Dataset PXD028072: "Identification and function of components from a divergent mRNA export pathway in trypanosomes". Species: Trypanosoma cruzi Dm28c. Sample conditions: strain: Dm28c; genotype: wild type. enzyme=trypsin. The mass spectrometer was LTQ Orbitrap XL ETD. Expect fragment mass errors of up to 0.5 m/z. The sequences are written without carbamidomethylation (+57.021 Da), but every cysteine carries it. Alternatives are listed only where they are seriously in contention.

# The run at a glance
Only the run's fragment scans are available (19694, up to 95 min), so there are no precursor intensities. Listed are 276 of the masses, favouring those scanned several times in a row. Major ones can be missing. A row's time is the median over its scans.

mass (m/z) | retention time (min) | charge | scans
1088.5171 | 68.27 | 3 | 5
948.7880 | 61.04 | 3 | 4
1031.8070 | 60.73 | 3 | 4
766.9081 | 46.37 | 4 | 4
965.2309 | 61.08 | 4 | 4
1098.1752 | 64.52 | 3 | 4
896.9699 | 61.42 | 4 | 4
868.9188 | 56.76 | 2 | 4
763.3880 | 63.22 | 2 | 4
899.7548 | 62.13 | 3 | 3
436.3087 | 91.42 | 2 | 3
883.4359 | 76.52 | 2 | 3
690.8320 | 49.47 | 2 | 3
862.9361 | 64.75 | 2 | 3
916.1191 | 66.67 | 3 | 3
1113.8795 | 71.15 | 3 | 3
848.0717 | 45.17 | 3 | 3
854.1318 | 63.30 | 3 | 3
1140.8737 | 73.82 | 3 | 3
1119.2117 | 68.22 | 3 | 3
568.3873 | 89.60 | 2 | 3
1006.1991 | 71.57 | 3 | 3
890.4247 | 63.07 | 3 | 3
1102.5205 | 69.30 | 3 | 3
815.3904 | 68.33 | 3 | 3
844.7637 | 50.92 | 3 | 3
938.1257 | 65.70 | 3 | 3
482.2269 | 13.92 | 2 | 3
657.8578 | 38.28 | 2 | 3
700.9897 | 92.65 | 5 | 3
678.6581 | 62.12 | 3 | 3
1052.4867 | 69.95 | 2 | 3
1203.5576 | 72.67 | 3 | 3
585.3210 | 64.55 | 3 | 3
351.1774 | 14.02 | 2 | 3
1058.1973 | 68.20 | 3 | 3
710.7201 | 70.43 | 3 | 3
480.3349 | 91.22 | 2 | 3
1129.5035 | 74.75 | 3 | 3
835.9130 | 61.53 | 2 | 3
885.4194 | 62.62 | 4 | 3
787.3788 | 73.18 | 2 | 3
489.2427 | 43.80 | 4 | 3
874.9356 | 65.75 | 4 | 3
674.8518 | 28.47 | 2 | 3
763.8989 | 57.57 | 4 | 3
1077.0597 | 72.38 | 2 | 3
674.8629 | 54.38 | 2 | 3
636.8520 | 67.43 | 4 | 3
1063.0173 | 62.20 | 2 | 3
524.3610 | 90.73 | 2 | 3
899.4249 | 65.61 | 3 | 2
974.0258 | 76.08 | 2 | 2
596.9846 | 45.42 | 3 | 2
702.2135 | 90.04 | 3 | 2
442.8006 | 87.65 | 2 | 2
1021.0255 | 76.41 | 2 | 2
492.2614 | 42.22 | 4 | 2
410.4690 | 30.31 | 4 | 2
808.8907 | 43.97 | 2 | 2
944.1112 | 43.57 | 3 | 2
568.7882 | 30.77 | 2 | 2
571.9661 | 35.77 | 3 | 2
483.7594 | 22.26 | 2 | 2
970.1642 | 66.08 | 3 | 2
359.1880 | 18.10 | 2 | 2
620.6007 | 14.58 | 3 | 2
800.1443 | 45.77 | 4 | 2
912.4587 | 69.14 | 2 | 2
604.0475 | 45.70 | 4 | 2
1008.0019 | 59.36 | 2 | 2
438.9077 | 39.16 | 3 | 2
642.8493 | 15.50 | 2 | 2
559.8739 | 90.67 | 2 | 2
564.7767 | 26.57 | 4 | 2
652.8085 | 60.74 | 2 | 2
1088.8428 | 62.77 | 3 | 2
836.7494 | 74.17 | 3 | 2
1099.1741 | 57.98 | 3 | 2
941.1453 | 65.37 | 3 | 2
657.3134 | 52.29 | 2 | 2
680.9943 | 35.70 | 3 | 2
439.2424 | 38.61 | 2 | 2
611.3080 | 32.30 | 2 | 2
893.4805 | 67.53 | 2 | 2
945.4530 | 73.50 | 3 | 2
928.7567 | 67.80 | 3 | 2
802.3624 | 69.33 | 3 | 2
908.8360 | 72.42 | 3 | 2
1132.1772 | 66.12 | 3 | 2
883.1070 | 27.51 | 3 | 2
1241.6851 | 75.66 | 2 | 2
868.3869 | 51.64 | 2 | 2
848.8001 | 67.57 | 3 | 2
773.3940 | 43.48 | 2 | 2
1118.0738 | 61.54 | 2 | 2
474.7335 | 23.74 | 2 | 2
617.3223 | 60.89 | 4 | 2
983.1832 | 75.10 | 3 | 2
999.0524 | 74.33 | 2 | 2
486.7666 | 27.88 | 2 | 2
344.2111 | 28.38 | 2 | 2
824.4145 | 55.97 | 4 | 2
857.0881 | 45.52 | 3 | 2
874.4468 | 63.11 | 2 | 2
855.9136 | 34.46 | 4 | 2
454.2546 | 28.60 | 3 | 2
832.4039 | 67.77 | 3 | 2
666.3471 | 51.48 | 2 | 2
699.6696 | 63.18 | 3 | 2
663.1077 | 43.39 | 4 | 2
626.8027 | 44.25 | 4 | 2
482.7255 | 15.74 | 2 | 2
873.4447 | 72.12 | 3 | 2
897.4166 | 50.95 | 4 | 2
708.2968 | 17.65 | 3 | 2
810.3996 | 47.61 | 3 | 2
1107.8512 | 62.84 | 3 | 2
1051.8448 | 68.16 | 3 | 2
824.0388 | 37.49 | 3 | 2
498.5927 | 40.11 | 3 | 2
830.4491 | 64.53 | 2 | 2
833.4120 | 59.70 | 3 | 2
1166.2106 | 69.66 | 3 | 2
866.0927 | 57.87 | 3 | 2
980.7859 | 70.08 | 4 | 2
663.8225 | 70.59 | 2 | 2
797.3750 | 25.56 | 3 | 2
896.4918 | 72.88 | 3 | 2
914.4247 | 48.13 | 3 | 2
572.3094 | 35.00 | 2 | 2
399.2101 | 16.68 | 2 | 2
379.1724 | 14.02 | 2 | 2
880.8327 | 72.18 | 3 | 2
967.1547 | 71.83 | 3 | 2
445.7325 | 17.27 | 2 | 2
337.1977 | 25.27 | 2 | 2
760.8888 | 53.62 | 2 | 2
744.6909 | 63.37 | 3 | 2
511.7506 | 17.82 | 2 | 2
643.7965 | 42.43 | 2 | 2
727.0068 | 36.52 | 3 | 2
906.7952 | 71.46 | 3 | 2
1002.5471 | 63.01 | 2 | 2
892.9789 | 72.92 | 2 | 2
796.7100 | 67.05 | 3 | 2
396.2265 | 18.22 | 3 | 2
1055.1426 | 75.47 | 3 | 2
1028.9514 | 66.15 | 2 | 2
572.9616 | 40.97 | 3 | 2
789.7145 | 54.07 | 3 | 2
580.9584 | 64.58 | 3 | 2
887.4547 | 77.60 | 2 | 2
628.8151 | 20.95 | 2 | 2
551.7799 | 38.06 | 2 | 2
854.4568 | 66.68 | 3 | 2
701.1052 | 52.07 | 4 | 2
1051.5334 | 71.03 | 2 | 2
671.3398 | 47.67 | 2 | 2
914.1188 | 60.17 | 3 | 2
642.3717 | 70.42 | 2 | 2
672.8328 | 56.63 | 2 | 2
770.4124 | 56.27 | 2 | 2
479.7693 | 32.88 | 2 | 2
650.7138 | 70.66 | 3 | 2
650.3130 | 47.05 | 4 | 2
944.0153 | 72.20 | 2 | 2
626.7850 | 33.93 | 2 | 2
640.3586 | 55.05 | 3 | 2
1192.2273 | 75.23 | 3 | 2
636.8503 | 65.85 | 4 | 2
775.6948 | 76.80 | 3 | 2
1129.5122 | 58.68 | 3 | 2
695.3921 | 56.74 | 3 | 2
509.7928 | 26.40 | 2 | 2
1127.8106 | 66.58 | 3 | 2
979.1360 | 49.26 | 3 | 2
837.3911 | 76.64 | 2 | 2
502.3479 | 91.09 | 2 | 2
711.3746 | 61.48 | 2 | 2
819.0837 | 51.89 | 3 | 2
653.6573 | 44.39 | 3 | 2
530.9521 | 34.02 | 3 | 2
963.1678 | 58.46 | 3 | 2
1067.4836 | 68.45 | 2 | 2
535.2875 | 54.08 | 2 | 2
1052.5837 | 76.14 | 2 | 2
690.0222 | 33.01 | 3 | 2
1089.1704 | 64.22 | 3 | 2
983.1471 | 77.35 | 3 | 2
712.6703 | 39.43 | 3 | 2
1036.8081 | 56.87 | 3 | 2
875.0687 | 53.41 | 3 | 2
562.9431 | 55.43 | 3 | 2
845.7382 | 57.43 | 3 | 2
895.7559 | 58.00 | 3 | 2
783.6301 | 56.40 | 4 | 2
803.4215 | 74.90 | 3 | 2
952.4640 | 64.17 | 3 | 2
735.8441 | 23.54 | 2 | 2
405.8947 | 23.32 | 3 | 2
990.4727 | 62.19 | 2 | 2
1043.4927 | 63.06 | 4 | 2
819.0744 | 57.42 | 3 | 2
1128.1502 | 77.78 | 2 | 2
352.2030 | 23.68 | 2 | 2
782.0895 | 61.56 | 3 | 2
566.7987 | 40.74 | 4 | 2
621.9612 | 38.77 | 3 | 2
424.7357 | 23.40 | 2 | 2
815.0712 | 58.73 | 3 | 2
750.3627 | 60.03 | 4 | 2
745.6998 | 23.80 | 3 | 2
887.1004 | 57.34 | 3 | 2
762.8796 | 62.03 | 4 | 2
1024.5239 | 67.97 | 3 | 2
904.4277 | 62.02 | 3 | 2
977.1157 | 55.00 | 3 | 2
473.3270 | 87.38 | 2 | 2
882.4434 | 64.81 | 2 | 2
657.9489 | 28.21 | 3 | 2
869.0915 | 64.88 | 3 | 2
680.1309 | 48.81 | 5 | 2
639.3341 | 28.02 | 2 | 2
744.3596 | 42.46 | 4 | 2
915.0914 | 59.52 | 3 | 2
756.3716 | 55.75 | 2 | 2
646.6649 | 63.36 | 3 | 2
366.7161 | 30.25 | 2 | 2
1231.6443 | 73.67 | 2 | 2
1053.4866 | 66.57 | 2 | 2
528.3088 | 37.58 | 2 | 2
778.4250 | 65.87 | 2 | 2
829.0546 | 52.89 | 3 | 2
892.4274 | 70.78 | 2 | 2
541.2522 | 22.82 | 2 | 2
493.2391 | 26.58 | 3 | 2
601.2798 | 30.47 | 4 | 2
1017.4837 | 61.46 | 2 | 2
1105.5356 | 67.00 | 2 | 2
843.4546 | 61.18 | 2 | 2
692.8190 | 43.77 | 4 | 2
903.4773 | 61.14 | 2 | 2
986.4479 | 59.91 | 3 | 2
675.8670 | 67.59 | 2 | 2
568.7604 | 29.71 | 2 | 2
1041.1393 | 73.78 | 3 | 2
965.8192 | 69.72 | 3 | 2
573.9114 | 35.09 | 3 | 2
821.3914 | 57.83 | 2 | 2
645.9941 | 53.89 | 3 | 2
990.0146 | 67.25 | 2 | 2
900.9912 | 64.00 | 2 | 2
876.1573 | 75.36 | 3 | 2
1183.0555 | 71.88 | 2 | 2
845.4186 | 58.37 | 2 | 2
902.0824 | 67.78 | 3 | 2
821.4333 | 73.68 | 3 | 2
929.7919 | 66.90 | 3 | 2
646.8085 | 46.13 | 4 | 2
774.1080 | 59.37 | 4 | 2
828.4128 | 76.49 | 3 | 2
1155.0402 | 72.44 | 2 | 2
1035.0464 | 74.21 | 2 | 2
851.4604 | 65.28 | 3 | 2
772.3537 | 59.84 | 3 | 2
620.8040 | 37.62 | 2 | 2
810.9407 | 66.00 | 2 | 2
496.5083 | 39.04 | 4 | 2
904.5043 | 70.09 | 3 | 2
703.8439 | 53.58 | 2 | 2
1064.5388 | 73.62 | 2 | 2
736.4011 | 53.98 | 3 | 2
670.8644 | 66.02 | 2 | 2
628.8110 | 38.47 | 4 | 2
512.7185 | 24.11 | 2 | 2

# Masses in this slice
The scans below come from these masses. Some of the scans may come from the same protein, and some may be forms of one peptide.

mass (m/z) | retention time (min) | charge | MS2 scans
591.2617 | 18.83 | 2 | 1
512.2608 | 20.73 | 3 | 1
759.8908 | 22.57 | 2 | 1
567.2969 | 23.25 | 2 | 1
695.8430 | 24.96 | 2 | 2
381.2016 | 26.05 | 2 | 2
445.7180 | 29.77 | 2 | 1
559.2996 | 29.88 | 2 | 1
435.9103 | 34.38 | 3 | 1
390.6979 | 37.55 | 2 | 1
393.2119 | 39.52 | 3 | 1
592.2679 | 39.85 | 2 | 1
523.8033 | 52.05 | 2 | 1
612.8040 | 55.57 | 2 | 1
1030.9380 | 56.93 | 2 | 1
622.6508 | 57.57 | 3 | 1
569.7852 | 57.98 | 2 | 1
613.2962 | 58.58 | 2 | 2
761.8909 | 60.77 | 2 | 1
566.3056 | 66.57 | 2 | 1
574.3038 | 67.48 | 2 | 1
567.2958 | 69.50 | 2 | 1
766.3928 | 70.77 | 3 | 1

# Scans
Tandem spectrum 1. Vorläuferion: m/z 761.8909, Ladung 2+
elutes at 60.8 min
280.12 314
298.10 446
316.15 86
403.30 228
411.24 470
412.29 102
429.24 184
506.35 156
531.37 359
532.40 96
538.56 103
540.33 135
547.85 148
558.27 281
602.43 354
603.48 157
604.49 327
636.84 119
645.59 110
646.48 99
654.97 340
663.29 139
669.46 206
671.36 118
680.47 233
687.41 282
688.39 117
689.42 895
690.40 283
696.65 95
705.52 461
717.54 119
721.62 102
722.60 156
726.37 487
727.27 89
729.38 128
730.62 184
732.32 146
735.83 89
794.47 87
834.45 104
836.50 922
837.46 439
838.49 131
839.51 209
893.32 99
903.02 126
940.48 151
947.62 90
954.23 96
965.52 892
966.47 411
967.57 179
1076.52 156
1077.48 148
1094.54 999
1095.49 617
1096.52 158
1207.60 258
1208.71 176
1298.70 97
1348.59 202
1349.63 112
Assigned peaks: y(3) (403.30), y(4) (531.37), y(5) (602.43), y(6) (689.42), y(7) (836.50), y(8) (965.52), y(9) (1094.54), y(9)²⁺ (547.85), y(10) (1207.60), y(10)²⁺ (604.49), y(11)²⁺ (654.97), y(12)²⁺ (705.52), b(3) (316.15), b(4) (429.24), b(5) (558.27), b(6) (687.41), b(7) (834.45), b(12) (1348.59), y(6)-H2O (671.36), y(9)-H2O (1076.52), b(3)-H2O (298.10), b(4)-H2O (411.24), b(5)-H2O (540.33), b(4)-H2O isotope (412.29), y(4) isotope (532.40), y(5) isotope (603.48), b(6) isotope (688.39), y(6) isotope (690.40), y(7) isotope (837.46), y(8) isotope (966.47), y(9) isotope (1095.49), y(10) isotope (1208.71), b(12) isotope (1349.63)
Sequence: (+42.01)-ATTLEEFSAKLDR, probability 99%
Source protein: Kinetoplastid membrane protein 11 (KMP-11, Q9U6Z1)

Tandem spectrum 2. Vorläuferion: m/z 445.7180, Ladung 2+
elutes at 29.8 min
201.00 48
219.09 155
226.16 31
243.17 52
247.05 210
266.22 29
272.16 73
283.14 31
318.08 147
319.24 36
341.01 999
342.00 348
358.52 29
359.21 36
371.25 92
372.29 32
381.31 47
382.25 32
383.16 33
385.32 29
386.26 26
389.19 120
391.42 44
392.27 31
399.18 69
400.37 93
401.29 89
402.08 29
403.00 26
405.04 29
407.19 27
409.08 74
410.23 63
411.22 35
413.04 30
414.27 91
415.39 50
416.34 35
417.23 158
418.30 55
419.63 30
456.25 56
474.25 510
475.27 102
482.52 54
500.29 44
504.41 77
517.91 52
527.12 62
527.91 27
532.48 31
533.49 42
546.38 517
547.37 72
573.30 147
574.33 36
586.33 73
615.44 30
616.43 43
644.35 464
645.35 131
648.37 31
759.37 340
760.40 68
Assigned peaks: y(4) (474.25), y(5) (573.30), y(6) (644.35), y(7) (759.37), b(2) (247.05), b(3) (318.08), b(4) (417.23), y(3)-H2O (359.21), y(4)-H2O (456.25), y(7)-H2O²⁺ (371.25), b(4)-H2O (399.18), a(2) (219.09), a(4) (389.19), b(4) isotope (418.30), y(4) isotope (475.27), y(5) isotope (574.33), y(6) isotope (645.35), y(7) isotope (760.40)
Sequence: MDAVPTEK, probability 99%
Source protein: DUF1935 domain-containing protein (C4B63_351g27c, A0A2V2UJG1)

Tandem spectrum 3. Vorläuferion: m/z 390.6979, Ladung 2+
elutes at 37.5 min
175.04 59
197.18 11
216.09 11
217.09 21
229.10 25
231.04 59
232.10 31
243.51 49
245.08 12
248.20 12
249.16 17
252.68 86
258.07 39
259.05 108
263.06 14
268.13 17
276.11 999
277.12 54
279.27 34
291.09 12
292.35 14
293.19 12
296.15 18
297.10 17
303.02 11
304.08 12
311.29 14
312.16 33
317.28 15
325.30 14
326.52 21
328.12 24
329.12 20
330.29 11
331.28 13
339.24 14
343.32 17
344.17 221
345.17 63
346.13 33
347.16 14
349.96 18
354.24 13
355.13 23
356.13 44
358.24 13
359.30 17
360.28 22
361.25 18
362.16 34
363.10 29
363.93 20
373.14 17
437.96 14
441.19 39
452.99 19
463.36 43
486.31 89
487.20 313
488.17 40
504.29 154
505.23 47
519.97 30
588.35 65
Assigned peaks: b(5)-H2O (487.20), b(2)-NH3 or y(2)-NH3 (259.05), y(2) or b(2) (276.11)
Sequence: FKGDGEK, probability 25%; anything else, probability 75%
Source protein: Cation/H+ exchanger domain-containing protein (TCDM_01975, V5BN48), if the peptide is right

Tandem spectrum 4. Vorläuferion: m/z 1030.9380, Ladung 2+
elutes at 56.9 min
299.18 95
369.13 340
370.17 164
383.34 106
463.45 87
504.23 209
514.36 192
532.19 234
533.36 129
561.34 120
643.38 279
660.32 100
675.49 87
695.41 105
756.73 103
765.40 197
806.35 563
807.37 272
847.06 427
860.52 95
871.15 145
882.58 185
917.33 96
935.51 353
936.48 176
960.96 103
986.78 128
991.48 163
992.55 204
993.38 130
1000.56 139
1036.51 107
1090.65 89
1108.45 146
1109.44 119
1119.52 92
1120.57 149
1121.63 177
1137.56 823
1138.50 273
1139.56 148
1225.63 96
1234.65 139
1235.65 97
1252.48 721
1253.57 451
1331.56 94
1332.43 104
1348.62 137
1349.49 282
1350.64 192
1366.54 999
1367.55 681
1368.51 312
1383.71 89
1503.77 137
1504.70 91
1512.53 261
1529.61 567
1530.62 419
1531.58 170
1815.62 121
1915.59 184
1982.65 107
Assigned peaks: y(3) (383.34), y(4) (514.36), y(5) (643.38), y(6) (806.35), y(7) (935.51), y(8) (1036.51), y(9) (1137.56), y(10) (1252.48), y(11) (1366.54), y(12) (1529.61), y(12)²⁺ (765.40), y(13)²⁺ (847.06), y(14)²⁺ (882.58), b(3) (369.13), b(4) (532.19), b(14) (1815.62), y(7)-H2O (917.33), y(9)-H2O (1119.52), y(11)-H2O (1348.62), y(11)-NH3 (1349.49), y(12)-NH3 (1512.53), b(9)-H2O (1108.45), a(4) (504.23), y(6) isotope (807.37), y(7) isotope (936.48), y(9) isotope (1138.50), y(10) isotope (1253.57), y(11)-NH3 isotope (1350.64), y(11) isotope (1367.55), y(12) isotope (1530.62)
Sequence: (-17.03)-QWAYYNDTTEYEMHVK, probability 99%
Source protein: DUF1935 domain-containing protein (C4B63_351g27c, A0A2V2UJG1)

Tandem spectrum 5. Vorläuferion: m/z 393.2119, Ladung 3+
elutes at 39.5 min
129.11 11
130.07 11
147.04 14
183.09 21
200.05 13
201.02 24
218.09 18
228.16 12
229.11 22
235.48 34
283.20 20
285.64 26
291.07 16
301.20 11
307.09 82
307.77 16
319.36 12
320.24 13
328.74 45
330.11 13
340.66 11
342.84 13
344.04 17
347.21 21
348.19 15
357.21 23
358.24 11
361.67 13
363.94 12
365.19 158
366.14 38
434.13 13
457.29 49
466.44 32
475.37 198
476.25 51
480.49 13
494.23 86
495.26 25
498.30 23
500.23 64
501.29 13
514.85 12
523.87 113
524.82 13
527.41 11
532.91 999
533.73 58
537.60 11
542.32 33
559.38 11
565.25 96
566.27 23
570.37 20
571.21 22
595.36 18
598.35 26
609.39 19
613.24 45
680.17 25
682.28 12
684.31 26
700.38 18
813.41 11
Assigned peaks: y(3) (365.19), y(3)²⁺ (183.09), y(4) (494.23), y(5) (565.25), y(5)²⁺ (283.20), y(6) (680.17), y(8)²⁺ (475.37), y(9)²⁺ (532.91), b(2) (229.11), b(4) (498.30), b(5) (613.24), b(5)²⁺ (307.09), b(6) (684.31), y(3)-H2O (347.21), y(9)-H2O²⁺ (523.87), a(3) (357.21), y(3) isotope (366.14), y(4) isotope (495.26), y(5) isotope (566.27)
Sequence: LDRLDAEFAK, probability 99%
Source protein: Kinetoplastid membrane protein 11 (KMP-11, Q9U6Z1)

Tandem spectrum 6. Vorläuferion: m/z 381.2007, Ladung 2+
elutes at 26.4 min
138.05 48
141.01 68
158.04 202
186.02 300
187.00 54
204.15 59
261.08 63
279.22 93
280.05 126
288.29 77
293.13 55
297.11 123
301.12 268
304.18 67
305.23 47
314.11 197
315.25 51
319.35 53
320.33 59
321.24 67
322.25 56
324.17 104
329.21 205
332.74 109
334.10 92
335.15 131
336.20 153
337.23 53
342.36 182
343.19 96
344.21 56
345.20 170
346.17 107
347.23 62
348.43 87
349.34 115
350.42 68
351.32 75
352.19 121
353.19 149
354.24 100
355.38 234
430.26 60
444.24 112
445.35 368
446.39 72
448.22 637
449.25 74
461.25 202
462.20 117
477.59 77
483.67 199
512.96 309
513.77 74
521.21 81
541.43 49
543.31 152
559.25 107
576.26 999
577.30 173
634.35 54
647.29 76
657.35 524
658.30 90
Assigned peaks: y(2) (204.15), y(3) (301.12), y(4) (448.22), y(5) (576.26), y(6) (647.29), y(6)²⁺ (324.17), b(2) (186.02), b(3) (314.11), b(4) (461.25), y(5)-NH3 (559.25), b(3)-NH3 (297.11), b(4)-NH3 (444.24), a(2) (158.04), y(4) isotope (449.25), y(5) isotope (577.30)
Sequence: NAQFPGK, probability 99%
Source protein: Kinetoplastid membrane protein 11 (KMP-11, Q9U6Z1)

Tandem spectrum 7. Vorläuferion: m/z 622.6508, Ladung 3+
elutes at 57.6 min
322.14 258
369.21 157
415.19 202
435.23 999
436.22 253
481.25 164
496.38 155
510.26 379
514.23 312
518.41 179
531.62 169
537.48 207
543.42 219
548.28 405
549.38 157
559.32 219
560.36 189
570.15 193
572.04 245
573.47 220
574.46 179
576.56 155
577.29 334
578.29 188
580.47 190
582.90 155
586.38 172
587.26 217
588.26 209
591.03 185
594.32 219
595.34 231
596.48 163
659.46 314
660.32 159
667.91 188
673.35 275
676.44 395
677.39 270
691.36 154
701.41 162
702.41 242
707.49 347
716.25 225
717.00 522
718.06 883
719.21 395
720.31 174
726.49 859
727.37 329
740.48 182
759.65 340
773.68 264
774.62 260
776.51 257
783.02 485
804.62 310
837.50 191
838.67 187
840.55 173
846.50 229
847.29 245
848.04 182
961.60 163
Assigned peaks: y(2) (322.14), y(3) (435.23), y(4) (548.28), y(7) (776.51), y(13)²⁺ (726.49), y(14)²⁺ (783.02), b(4) (415.19), b(5) (514.23), b(9)²⁺ (481.25), b(14)²⁺ (716.25), y(6)-H2O (701.41), b(14)-H2O²⁺ (707.49), b(16)²⁺ or b(8) (846.50), y(3) isotope (436.22), y(4) isotope (549.38)
Sequence: GDEIVKGFDEGNGLLFR, probability 99%
Source protein: DUF1935 domain-containing protein (C4B63_351g27c, A0A2V2UJG1)

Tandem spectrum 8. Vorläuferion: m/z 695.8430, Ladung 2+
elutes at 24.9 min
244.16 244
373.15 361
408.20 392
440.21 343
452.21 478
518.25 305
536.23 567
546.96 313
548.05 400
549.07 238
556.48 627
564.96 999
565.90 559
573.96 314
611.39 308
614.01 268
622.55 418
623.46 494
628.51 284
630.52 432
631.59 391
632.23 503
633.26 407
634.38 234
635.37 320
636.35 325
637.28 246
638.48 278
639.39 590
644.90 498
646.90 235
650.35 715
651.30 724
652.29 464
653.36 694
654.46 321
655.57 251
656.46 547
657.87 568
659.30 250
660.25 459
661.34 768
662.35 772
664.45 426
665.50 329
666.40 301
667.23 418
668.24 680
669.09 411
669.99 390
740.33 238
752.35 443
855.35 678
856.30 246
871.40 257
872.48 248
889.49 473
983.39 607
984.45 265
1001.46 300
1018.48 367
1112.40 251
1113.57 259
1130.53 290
Assigned peaks: y(3) (408.20), y(4) (536.23), y(5) (651.30), y(6) (752.35), y(7) (889.49), y(8) (1018.48), y(9)²⁺ (573.96), y(10)²⁺ (630.52), b(3) (373.15), b(6) (740.33), b(7) (855.35), b(8) (983.39), b(9) (1130.53), y(2)-NH3 (244.16), y(4)-H2O (518.25), y(7)-H2O (871.40), b(9)-H2O (1112.40), b(7) isotope (856.30), b(8) isotope (984.45)
Sequence: MIQEHTDKFNK, probability 99%
Source protein: Kinetoplastid membrane protein 11 (KMP-11, Q9U6Z1)

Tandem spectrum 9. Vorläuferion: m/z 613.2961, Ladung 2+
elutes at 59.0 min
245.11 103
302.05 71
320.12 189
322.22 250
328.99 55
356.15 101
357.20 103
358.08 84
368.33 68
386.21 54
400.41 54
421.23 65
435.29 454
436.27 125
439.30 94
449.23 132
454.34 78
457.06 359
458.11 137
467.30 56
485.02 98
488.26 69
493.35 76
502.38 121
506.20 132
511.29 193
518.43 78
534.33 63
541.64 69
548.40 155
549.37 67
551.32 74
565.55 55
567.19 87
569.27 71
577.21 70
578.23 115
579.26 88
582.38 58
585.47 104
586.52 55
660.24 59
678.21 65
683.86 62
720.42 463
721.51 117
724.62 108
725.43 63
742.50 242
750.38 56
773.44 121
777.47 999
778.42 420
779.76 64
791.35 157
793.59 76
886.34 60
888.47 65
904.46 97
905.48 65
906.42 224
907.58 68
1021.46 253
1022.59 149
Relative to scan 7, the neutral mass is about 640.35 Da lighter. The peaks in common include scan 7's y(2), y(3) and y(4).
Assigned peaks: y(2) (322.22), y(3) (435.29), y(4) (548.40), y(6) (720.42), y(7) (777.47), y(8) (906.42), y(9) (1021.46), y(9)²⁺ (511.29), b(3) (320.12), b(4) (449.23), b(5) (506.20), b(7) (678.21), b(8) (791.35), b(9) (904.46), y(8)-H2O (888.47), y(9)-H2O²⁺ (502.38), b(3)-H2O (302.05), b(5)-H2O (488.26), b(7)-H2O (660.24), b(9)-H2O (886.34), a(4) (421.23), y(3) isotope (436.27), y(4) isotope (549.37), y(6) isotope (721.51), y(7) isotope (778.42), b(9) isotope (905.48), y(8) isotope (907.58), y(9) isotope (1022.59)
Sequence: GFDEGN(+0.98)GLLFR, probability 95%
Source protein: DUF1935 domain-containing protein (C4B63_351g27c, A0A2V2UJG1)

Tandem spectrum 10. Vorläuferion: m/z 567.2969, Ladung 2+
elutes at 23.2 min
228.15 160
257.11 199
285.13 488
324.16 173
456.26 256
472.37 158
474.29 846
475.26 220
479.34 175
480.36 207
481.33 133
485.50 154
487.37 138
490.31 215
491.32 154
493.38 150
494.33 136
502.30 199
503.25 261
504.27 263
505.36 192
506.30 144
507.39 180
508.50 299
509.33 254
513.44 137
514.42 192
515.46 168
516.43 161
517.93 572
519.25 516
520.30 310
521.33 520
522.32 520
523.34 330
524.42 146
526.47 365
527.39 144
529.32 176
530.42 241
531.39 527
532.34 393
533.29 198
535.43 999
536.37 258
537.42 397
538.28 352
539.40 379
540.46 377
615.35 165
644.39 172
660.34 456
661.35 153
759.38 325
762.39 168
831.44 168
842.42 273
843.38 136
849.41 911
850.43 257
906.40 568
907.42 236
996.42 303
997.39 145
Compared with scan 2, the neutral mass is about 243.16 Da heavier. Shared peaks include that scan's y(4), y(6) and y(7). Shifted by that mass: that scan's b(2) to 490.31 (b(4) here), b(4) to 660.34 (b(6) here).
Assigned peaks: y(4) (474.29), y(6) (644.39), y(7) (759.38), y(8) (906.40), y(9)²⁺ (517.93), b(2) (228.15), b(4) (490.31), b(6) (660.34), y(4)-H2O (456.26), b(4)-H2O (472.37), y(4) isotope (475.26), b(6) isotope (661.35), y(8) isotope (907.42)
Sequence: VKM(+15.99)DAVPTEK, probability 90%
Source protein: DUF1935 domain-containing protein (C4B63_351g27c, A0A2V2UJG1)

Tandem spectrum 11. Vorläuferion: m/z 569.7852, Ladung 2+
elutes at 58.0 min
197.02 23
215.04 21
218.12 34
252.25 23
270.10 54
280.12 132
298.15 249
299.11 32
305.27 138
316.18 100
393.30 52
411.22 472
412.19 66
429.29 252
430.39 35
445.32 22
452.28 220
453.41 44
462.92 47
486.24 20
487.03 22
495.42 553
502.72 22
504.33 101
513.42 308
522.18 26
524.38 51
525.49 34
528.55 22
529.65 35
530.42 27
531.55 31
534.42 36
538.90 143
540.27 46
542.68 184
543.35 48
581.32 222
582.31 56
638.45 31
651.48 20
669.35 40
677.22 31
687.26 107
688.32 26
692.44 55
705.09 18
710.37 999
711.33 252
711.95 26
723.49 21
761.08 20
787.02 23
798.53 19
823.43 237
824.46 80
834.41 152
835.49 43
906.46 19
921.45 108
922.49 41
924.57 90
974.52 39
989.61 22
Compared with scan 1, this peptide measures about 384.21 Da lighter. Recurring here: scan 1's b(3), b(4), b(6) and b(7). Moved by the same mass: scan 1's y(5) to 218.12 (y(2) here), y(6) to 305.27 (y(3) here), y(7) to 452.28 (y(4) here), y(8) to 581.32 (y(5) here), y(9) to 710.37 (y(6) here).
Assigned peaks: y(2) (218.12), y(3) (305.27), y(4) (452.28), y(5) (581.32), y(6) (710.37), y(7) (823.43), y(8) (924.57), y(9)²⁺ (513.42), b(2) (215.04), b(3) (316.18), b(4) (429.29), b(6) (687.26), b(7) (834.41), b(8) (921.45), y(6)-H2O (692.44), y(8)-H2O (906.46), y(9)-H2O²⁺ (504.33), b(3)-H2O (298.15), b(4)-H2O (411.22), b(5)-H2O (540.27), b(6)-H2O (669.35), b(9)-H2O (974.52), b(4)-H2O isotope (412.19), b(4) isotope (430.39), y(4) isotope (453.41), y(5) isotope (582.31), b(6) isotope (688.32), y(6) isotope (711.33), y(7) isotope (824.46), b(7) isotope (835.49), b(8) isotope (922.49)
Sequence: (+42.01)-ATTLEEFSAK, probability 99%
Source protein: Kinetoplastid membrane protein 11 (KMP-11, Q9U6Z1)

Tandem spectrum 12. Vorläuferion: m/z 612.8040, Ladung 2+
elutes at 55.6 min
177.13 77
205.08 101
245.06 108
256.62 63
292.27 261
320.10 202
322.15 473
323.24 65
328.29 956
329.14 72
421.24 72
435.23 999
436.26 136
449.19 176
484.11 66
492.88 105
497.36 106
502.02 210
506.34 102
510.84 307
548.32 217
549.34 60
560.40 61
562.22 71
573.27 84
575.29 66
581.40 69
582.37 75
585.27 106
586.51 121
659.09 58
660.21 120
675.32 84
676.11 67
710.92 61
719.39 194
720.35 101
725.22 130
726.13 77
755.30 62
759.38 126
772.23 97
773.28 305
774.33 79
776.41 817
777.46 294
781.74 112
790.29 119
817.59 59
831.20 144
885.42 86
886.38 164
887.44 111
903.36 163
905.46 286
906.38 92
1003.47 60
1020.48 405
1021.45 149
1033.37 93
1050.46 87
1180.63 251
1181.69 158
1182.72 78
Compared with scan 9, this peptide measures about 0.98 Da lighter. The peaks in common include scan 9's b(3), b(4), y(2), y(3), y(4) and y(9)²⁺.
Assigned peaks: y(2) (322.15), y(3) (435.23), y(4) (548.32), y(6) (719.39), y(7) (776.41), y(8) (905.46), y(9) (1020.48), y(9)²⁺ (510.84), b(2) (205.08), b(3) (320.10), b(4) (449.19), b(8) (790.29), b(9) (903.36), b(10) (1050.46), y(7)-NH3 (759.38), y(9)-NH3 (1003.47), y(10)-H2O²⁺ (575.29), b(7)-H2O (659.09), b(7)-NH3 (660.21), b(8)-H2O (772.23), b(8)-NH3 (773.28), b(9)-H2O (885.42), b(9)-NH3 (886.38), b(10)-NH3 (1033.37), a(2) (177.13), a(4) (421.24), y(3) isotope (436.26), y(4) isotope (549.34), y(6) isotope (720.35), b(8)-NH3 isotope (774.33), y(7) isotope (777.46), y(8) isotope (906.38), y(9) isotope (1021.45)
Sequence: GFDEGNGLLFR, probability 99%
Source protein: DUF1935 domain-containing protein (C4B63_351g27c, A0A2V2UJG1)

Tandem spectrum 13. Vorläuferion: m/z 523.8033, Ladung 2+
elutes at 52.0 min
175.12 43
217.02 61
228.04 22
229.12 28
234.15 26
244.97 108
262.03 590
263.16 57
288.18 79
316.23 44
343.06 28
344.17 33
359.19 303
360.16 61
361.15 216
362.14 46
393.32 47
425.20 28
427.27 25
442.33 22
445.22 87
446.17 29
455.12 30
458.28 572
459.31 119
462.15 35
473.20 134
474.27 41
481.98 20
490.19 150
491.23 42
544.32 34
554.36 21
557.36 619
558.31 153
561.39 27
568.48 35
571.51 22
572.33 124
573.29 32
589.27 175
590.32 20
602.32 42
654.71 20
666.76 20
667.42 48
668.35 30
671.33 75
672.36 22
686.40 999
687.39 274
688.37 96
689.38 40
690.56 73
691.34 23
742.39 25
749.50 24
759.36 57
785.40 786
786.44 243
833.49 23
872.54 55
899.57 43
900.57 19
Assigned peaks: y(1) (175.12), y(2) (288.18), y(5) (686.40), y(6) (785.40), y(8) (899.57), b(3) (262.03), b(4) (361.15), b(5) (474.27), b(7) (759.36), b(8) (872.54), y(3)-NH3 (427.27), b(4)-H2O (343.06), b(7)-NH3 (742.39), a(3) (234.15), b(4) isotope (362.14), y(5) isotope (687.39), y(6) isotope (786.44), y(8) isotope (900.57)
Sequence: FGGVLEK(+27.99)IR, probability 85%; anything else, probability 15%
Source protein: Splicing factor 3a (TCDM_01410, V5DQL3)

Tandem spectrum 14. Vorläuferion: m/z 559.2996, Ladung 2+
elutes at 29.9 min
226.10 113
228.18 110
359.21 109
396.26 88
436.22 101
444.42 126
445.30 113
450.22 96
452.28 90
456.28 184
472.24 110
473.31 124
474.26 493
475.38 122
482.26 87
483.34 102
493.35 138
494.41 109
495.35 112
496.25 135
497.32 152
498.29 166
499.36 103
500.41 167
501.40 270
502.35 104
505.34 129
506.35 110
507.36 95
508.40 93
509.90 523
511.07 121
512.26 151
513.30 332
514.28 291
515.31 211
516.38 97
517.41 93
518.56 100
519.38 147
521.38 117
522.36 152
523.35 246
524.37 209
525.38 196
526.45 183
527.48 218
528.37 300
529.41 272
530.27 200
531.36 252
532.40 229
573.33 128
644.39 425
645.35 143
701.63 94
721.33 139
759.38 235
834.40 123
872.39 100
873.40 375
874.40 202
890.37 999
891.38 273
Relative to scan 10, this peptide measures about 15.99 Da lighter. The peaks in common include scan 10's b(2), y(6) and y(7). Shifted by that mass, divided by the ion's charge: that scan's y(8) to 890.37, y(9)²⁺ to 509.90.
Assigned peaks: y(5) (573.33), y(6) (644.39), y(7) (759.38), y(8) (890.37), y(9)²⁺ (509.90), b(2) (228.18), b(3) (359.21), y(8)-H2O (872.39), y(8)-NH3 (873.40), b(4)-H2O or y(4)-H2O (456.28), y(4) or b(4) (474.26), y(6) isotope (645.35), y(8)-NH3 isotope (874.40), y(8) isotope (891.38)
Sequence: VKMDAVPTEK, probability 90%
Source protein: DUF1935 domain-containing protein (C4B63_351g27c, A0A2V2UJG1)

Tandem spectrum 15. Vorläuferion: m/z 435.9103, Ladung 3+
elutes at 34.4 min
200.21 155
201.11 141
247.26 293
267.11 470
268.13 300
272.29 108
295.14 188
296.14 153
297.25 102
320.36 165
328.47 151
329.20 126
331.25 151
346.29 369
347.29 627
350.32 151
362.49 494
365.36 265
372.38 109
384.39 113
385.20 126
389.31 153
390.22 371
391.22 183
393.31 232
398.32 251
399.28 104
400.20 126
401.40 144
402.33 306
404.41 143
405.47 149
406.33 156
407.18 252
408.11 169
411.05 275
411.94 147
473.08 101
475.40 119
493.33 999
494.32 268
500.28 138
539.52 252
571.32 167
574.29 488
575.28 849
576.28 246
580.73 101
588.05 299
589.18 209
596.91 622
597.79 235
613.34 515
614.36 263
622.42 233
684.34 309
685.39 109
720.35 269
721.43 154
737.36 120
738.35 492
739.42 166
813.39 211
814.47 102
Against scan 5, this peptide measures about 128.10 Da heavier. The peaks in common include that scan's b(5) and b(6). Moved by the same mass, divided by the ion's charge: that scan's y(3) to 493.33 (y(4) here), y(4) to 622.42 (y(5) here), y(5)²⁺ to 347.29 (y(6)²⁺ here), y(8)²⁺ to 539.52 (y(9)²⁺ here), y(9)²⁺ to 596.91 (y(10)²⁺ here).
Assigned peaks: y(3) (346.29), y(4) (493.33), y(5) (622.42), y(6)²⁺ (347.29), y(9)²⁺ (539.52), y(10)²⁺ (596.91), b(3) (385.20), b(5) (613.34), b(6) (684.34), b(7) (813.39), b(7)²⁺ (407.18), y(4) isotope (494.32), b(5) isotope (614.36), b(6) isotope (685.39), b(7) isotope (814.47)
Sequence: LDRLDAEFAKK, probability 99%
Source protein: Kinetoplastid membrane protein 11 (KMP-11, Q9U6Z1)

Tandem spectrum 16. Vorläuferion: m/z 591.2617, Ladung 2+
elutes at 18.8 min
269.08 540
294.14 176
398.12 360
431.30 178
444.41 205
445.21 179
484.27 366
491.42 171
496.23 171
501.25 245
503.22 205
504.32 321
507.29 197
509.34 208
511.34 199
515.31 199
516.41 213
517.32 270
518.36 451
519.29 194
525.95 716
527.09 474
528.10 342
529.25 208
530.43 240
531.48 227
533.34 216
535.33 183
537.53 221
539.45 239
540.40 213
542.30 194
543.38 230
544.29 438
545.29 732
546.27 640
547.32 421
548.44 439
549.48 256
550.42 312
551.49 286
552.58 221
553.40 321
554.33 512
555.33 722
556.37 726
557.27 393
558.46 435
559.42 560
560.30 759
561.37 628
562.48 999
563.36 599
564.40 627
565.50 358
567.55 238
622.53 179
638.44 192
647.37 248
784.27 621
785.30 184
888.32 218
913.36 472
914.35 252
Assigned peaks: y(2) (294.14), y(3) (431.30), y(4) (560.30), y(5) (647.37), y(6) (784.27), y(7) (913.36), y(8)²⁺ (525.95), b(2) (269.08), b(3) (398.12), b(4) (535.33), b(7) (888.32), y(6) isotope (785.30), y(7) isotope (914.35)
Sequence: MHEHSEHFK, probability 99%
Source protein: Kinetoplastid membrane protein 11 (KMP-11, Q9U6Z1)

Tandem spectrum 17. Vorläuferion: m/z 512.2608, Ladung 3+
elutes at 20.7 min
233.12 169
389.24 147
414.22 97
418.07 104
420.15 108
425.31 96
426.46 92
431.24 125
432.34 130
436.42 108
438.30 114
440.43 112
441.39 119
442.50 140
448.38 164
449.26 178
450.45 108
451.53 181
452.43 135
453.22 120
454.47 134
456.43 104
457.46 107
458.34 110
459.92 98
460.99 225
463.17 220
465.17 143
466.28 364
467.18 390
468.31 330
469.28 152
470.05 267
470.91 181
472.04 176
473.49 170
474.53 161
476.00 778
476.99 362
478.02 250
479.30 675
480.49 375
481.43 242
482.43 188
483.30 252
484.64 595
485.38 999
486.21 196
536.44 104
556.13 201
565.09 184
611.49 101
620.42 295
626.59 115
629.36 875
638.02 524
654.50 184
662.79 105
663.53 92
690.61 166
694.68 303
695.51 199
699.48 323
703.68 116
Assigned peaks: y(4) (536.44), y(10)²⁺ (638.02), b(7)²⁺ (436.42), a(2) (233.12), y(3) or b(3) (389.24), y(11)²⁺ or b(11)²⁺ (694.68)
Sequence: M(+15.99)IQEHTDKFNKK, probability 90%
Source protein: Kinetoplastid membrane protein 11 (KMP-11, Q9U6Z1)

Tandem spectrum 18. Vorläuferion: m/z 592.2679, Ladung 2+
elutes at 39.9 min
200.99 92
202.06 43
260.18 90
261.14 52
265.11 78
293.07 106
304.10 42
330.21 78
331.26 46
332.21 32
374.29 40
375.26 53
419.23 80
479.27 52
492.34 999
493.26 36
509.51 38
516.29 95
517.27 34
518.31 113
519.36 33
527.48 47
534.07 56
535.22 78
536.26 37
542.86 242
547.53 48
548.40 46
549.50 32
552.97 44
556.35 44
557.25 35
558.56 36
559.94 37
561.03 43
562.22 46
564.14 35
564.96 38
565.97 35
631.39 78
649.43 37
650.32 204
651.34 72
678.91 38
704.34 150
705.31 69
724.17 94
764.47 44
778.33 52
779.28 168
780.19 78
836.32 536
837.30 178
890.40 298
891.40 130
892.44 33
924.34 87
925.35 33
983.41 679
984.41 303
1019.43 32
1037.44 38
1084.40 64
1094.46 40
Assigned peaks: y(2) (260.18), y(3) (375.26), y(4) (535.22), y(5) (650.32), y(6) (779.28), y(7) (836.32), y(8) (983.41), y(8)²⁺ (492.34), y(9) (1084.40), y(9)²⁺ (542.86), b(2) (200.99), b(8) (924.34), b(9) (1037.44), b(3)-H2O (330.21), b(5)-H2O (516.29), b(9)-H2O (1019.43), y(4) isotope (536.26), y(5) isotope (651.34), y(6) isotope (780.19), y(7) isotope (837.30), b(8) isotope (925.35), y(8) isotope (984.41)
Sequence: VTFGEDCDIK, probability 99%
Source protein: DUF1935 domain-containing protein (C4B63_351g27c, A0A2V2UJG1)

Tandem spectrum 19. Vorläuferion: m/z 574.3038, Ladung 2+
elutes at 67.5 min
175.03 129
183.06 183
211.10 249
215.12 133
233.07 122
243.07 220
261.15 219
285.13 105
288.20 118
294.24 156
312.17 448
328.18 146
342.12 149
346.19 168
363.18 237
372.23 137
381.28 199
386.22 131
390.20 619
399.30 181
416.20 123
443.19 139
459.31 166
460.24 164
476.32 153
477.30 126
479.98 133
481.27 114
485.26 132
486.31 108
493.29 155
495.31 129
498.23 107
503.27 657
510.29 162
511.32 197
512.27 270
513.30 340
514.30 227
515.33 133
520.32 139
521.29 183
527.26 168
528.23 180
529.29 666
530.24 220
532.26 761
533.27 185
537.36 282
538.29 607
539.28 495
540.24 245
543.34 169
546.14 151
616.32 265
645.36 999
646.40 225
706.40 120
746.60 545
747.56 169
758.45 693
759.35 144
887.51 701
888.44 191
Assigned peaks: y(4) (532.26), y(5) (645.36), y(6) (758.45), y(7) (887.51), y(8)²⁺ (479.98), b(2) (261.15), b(3) (390.20), b(4) (503.27), b(5) (616.32), y(3)-NH3 (386.22), b(2)-H2O (243.07), b(3)-H2O (372.23), b(4)-H2O (485.26), a(2) (233.07), y(4) isotope (533.27), y(5) isotope (646.40), y(6) isotope (759.35), y(7) isotope (888.44)
Sequence: (+42.01)-FAELLEQQK, probability 75%; anything else, probability 25%
Source protein: Kinetoplastid membrane protein 11 (KMP-11, Q9U6Z1), if the peptide is right

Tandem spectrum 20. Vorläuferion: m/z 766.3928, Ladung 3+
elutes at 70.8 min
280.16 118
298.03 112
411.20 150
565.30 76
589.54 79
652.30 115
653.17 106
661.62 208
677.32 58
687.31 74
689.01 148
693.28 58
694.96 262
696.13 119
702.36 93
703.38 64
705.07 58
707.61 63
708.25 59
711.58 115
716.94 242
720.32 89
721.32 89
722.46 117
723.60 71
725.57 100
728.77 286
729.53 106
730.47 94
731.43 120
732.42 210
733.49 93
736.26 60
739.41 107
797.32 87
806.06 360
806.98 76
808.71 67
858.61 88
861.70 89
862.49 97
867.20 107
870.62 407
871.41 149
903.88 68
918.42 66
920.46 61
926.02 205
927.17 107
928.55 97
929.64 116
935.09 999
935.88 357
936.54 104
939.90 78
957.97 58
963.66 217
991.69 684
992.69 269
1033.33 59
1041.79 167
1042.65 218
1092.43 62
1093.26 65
Against scan 1, this peptide measures about 774.39 Da heavier. Recurring here: that scan's b(6). Moved by the same mass, divided by the ion's charge: that scan's y(9)²⁺ to 935.09 (y(16)²⁺ here), y(10)²⁺ to 991.69 (y(17)²⁺ here).
Assigned peaks: y(5) (565.30), y(10)²⁺ (589.54), y(12)²⁺ (689.01), y(13)²⁺ (732.42), y(14)²⁺ (806.06), y(15)²⁺ (870.62), y(16)²⁺ (935.09), y(17)²⁺ (991.69), y(17)³⁺ (661.62), b(6) (687.31), b(15)²⁺ (867.20), b(4)-H2O (411.20), b(17)-H2O²⁺ (957.97)
Sequence: (+42.01)-ATTLEEFSAKLDRLDAEFAK, probability 99%
Source protein: Kinetoplastid membrane protein 11 (KMP-11, Q9U6Z1)

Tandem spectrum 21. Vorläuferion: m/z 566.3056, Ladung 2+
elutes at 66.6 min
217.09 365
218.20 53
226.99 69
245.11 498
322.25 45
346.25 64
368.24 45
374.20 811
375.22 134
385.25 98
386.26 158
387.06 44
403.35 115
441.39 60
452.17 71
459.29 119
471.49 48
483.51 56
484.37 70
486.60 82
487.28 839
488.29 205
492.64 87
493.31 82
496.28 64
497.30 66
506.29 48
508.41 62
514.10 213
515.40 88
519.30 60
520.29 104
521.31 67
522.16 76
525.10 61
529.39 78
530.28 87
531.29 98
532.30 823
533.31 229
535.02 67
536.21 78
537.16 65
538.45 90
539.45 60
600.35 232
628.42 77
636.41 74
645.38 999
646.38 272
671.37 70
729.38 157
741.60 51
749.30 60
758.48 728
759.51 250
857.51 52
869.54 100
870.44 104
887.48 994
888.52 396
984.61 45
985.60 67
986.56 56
Assigned peaks: no assignments
Sequence: unassigned

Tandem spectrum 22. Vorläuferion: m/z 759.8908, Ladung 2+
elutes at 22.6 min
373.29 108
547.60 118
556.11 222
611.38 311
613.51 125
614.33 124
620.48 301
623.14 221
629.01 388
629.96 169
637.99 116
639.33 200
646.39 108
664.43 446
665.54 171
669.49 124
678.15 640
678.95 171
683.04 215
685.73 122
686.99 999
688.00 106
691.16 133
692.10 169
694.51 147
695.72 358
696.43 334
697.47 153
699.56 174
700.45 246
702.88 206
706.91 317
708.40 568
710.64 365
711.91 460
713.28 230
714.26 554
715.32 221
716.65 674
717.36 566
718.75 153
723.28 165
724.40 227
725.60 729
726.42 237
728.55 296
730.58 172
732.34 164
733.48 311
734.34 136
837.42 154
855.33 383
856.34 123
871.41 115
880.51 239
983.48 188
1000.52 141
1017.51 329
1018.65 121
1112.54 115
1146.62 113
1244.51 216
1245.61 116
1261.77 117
Compared with scan 8, this peptide measures about 128.10 Da heavier. The peaks in common include scan 8's b(3), b(7) and b(8). Shifted by that mass, divided by the ion's charge: that scan's y(4) to 664.43 (y(5) here), y(6) to 880.51 (y(7) here), y(7) to 1017.51 (y(8) here), y(8) to 1146.62 (y(9) here), y(9)²⁺ to 637.99 (y(10)²⁺ here).
Assigned peaks: y(5) (664.43), y(7) (880.51), y(8) (1017.51), y(9) (1146.62), y(10)²⁺ (637.99), y(11)²⁺ (694.51), b(3) (373.29), b(5) (639.33), b(7) (855.33), b(8) (983.48), b(10) (1244.51), b(11)²⁺ (686.99), y(5)-H2O (646.39), y(8)-NH3 (1000.52), b(6)-NH3 (723.28), b(7)-H2O (837.42), b(9)-H2O (1112.54), y(5) isotope (665.54), b(7) isotope (856.34), y(8) isotope (1018.65), b(10) isotope (1245.61)
Sequence: MIQEHTDKFNKK, probability 99%
Source protein: Kinetoplastid membrane protein 11 (KMP-11, Q9U6Z1)

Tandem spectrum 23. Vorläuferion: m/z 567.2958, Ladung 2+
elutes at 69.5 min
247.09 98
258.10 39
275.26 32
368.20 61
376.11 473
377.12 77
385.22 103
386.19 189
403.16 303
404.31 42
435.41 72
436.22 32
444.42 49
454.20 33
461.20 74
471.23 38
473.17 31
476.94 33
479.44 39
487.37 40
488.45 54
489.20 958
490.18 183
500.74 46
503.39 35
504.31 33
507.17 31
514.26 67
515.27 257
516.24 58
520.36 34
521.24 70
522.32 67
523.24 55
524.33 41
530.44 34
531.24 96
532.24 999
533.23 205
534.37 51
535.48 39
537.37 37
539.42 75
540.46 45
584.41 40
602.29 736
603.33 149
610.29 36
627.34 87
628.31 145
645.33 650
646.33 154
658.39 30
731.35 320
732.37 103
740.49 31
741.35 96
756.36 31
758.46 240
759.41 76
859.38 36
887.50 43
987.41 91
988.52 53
Assigned peaks: y(2) (275.26), y(3) (403.16), y(4) (532.24), y(5) (645.33), y(6) (758.46), y(7) (887.50), b(2) (247.09), b(3) (376.11), b(4) (489.20), b(5) (602.29), b(6) (731.35), b(7) (859.38), b(8) (987.41), y(3)-H2O (385.22), y(3)-NH3 (386.19), y(4)-H2O (514.26), y(4)-NH3 (515.27), y(5)-H2O (627.34), y(5)-NH3 (628.31), y(6)-H2O (740.49), y(6)-NH3 (741.35), b(4)-H2O (471.23), a(4) (461.20), b(3) isotope (377.12), y(3) isotope (404.31), b(4) isotope (490.18), y(4)-NH3 isotope (516.24), y(4) isotope (533.23), b(5) isotope (603.33), y(5) isotope (646.33), b(6) isotope (732.37), y(6) isotope (759.41), b(8) isotope (988.52)
Sequence: (+27.99)-FAELLEQQK, probability 90%
Source protein: Kinetoplastid membrane protein 11 (KMP-11, Q9U6Z1)

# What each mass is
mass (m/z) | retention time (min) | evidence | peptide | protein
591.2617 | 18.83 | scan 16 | MHEHSEHFK | KMP-11
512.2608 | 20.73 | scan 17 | M(+15.99)IQEHTDKFNKK | KMP-11
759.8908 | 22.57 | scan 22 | MIQEHTDKFNKK | KMP-11
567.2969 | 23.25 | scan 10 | VKM(+15.99)DAVPTEK | DUF1935 domain-containing protein (A0A2V2UJG1)
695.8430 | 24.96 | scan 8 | MIQEHTDKFNK | KMP-11
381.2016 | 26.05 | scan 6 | NAQFPGK | KMP-11
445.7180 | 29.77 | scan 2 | MDAVPTEK | DUF1935 domain-containing protein (A0A2V2UJG1)
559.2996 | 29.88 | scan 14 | VKMDAVPTEK | DUF1935 domain-containing protein (A0A2V2UJG1)
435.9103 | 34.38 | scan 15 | LDRLDAEFAKK | KMP-11
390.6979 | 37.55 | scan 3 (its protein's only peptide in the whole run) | FKGDGEK (only a guess) | Cation/H+ exchanger domain-containing protein (V5BN48), if the peptide is right (rests on one peptide)
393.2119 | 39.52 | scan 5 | LDRLDAEFAK | KMP-11
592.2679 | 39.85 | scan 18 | VTFGEDCDIK | DUF1935 domain-containing protein (A0A2V2UJG1)
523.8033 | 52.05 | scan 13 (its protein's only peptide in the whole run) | FGGVLEK(+27.99)IR | Splicing factor 3a (V5DQL3) (rests on one peptide)
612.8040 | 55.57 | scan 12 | GFDEGNGLLFR | DUF1935 domain-containing protein (A0A2V2UJG1)
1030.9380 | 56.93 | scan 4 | (-17.03)-QWAYYNDTTEYEMHVK | DUF1935 domain-containing protein (A0A2V2UJG1)
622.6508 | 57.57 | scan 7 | GDEIVKGFDEGNGLLFR | DUF1935 domain-containing protein (A0A2V2UJG1)
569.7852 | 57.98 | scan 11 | (+42.01)-ATTLEEFSAK | KMP-11
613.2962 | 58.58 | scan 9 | GFDEGN(+0.98)GLLFR | DUF1935 domain-containing protein (A0A2V2UJG1)
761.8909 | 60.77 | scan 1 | (+42.01)-ATTLEEFSAKLDR | KMP-11
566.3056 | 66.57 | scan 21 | unassigned | -
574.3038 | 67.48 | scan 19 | (+42.01)-FAELLEQQK (uncertain) | KMP-11, if the peptide is right
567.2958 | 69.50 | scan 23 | (+27.99)-FAELLEQQK | KMP-11
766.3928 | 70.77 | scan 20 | (+42.01)-ATTLEEFSAKLDRLDAEFAK | KMP-11

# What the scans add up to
- Scans 1, 5, 6, 8, 11, 15, 16, 17, 20, 22 and 23: 10 peptides of Kinetoplastid membrane protein 11 (KMP-11, Q9U6Z1). These scans cover residues 2-22, 54-74 and 77-92 of its 92 residues. Scan 19 may belong here too.
- Scans 2, 4, 7, 9, 10, 12, 14 and 18: 6 peptides of DUF1935 domain-containing protein (C4B63_351g27c, A0A2V2UJG1). These scans cover residues 23-39, 47-72 and 111-120 of its 131 residues.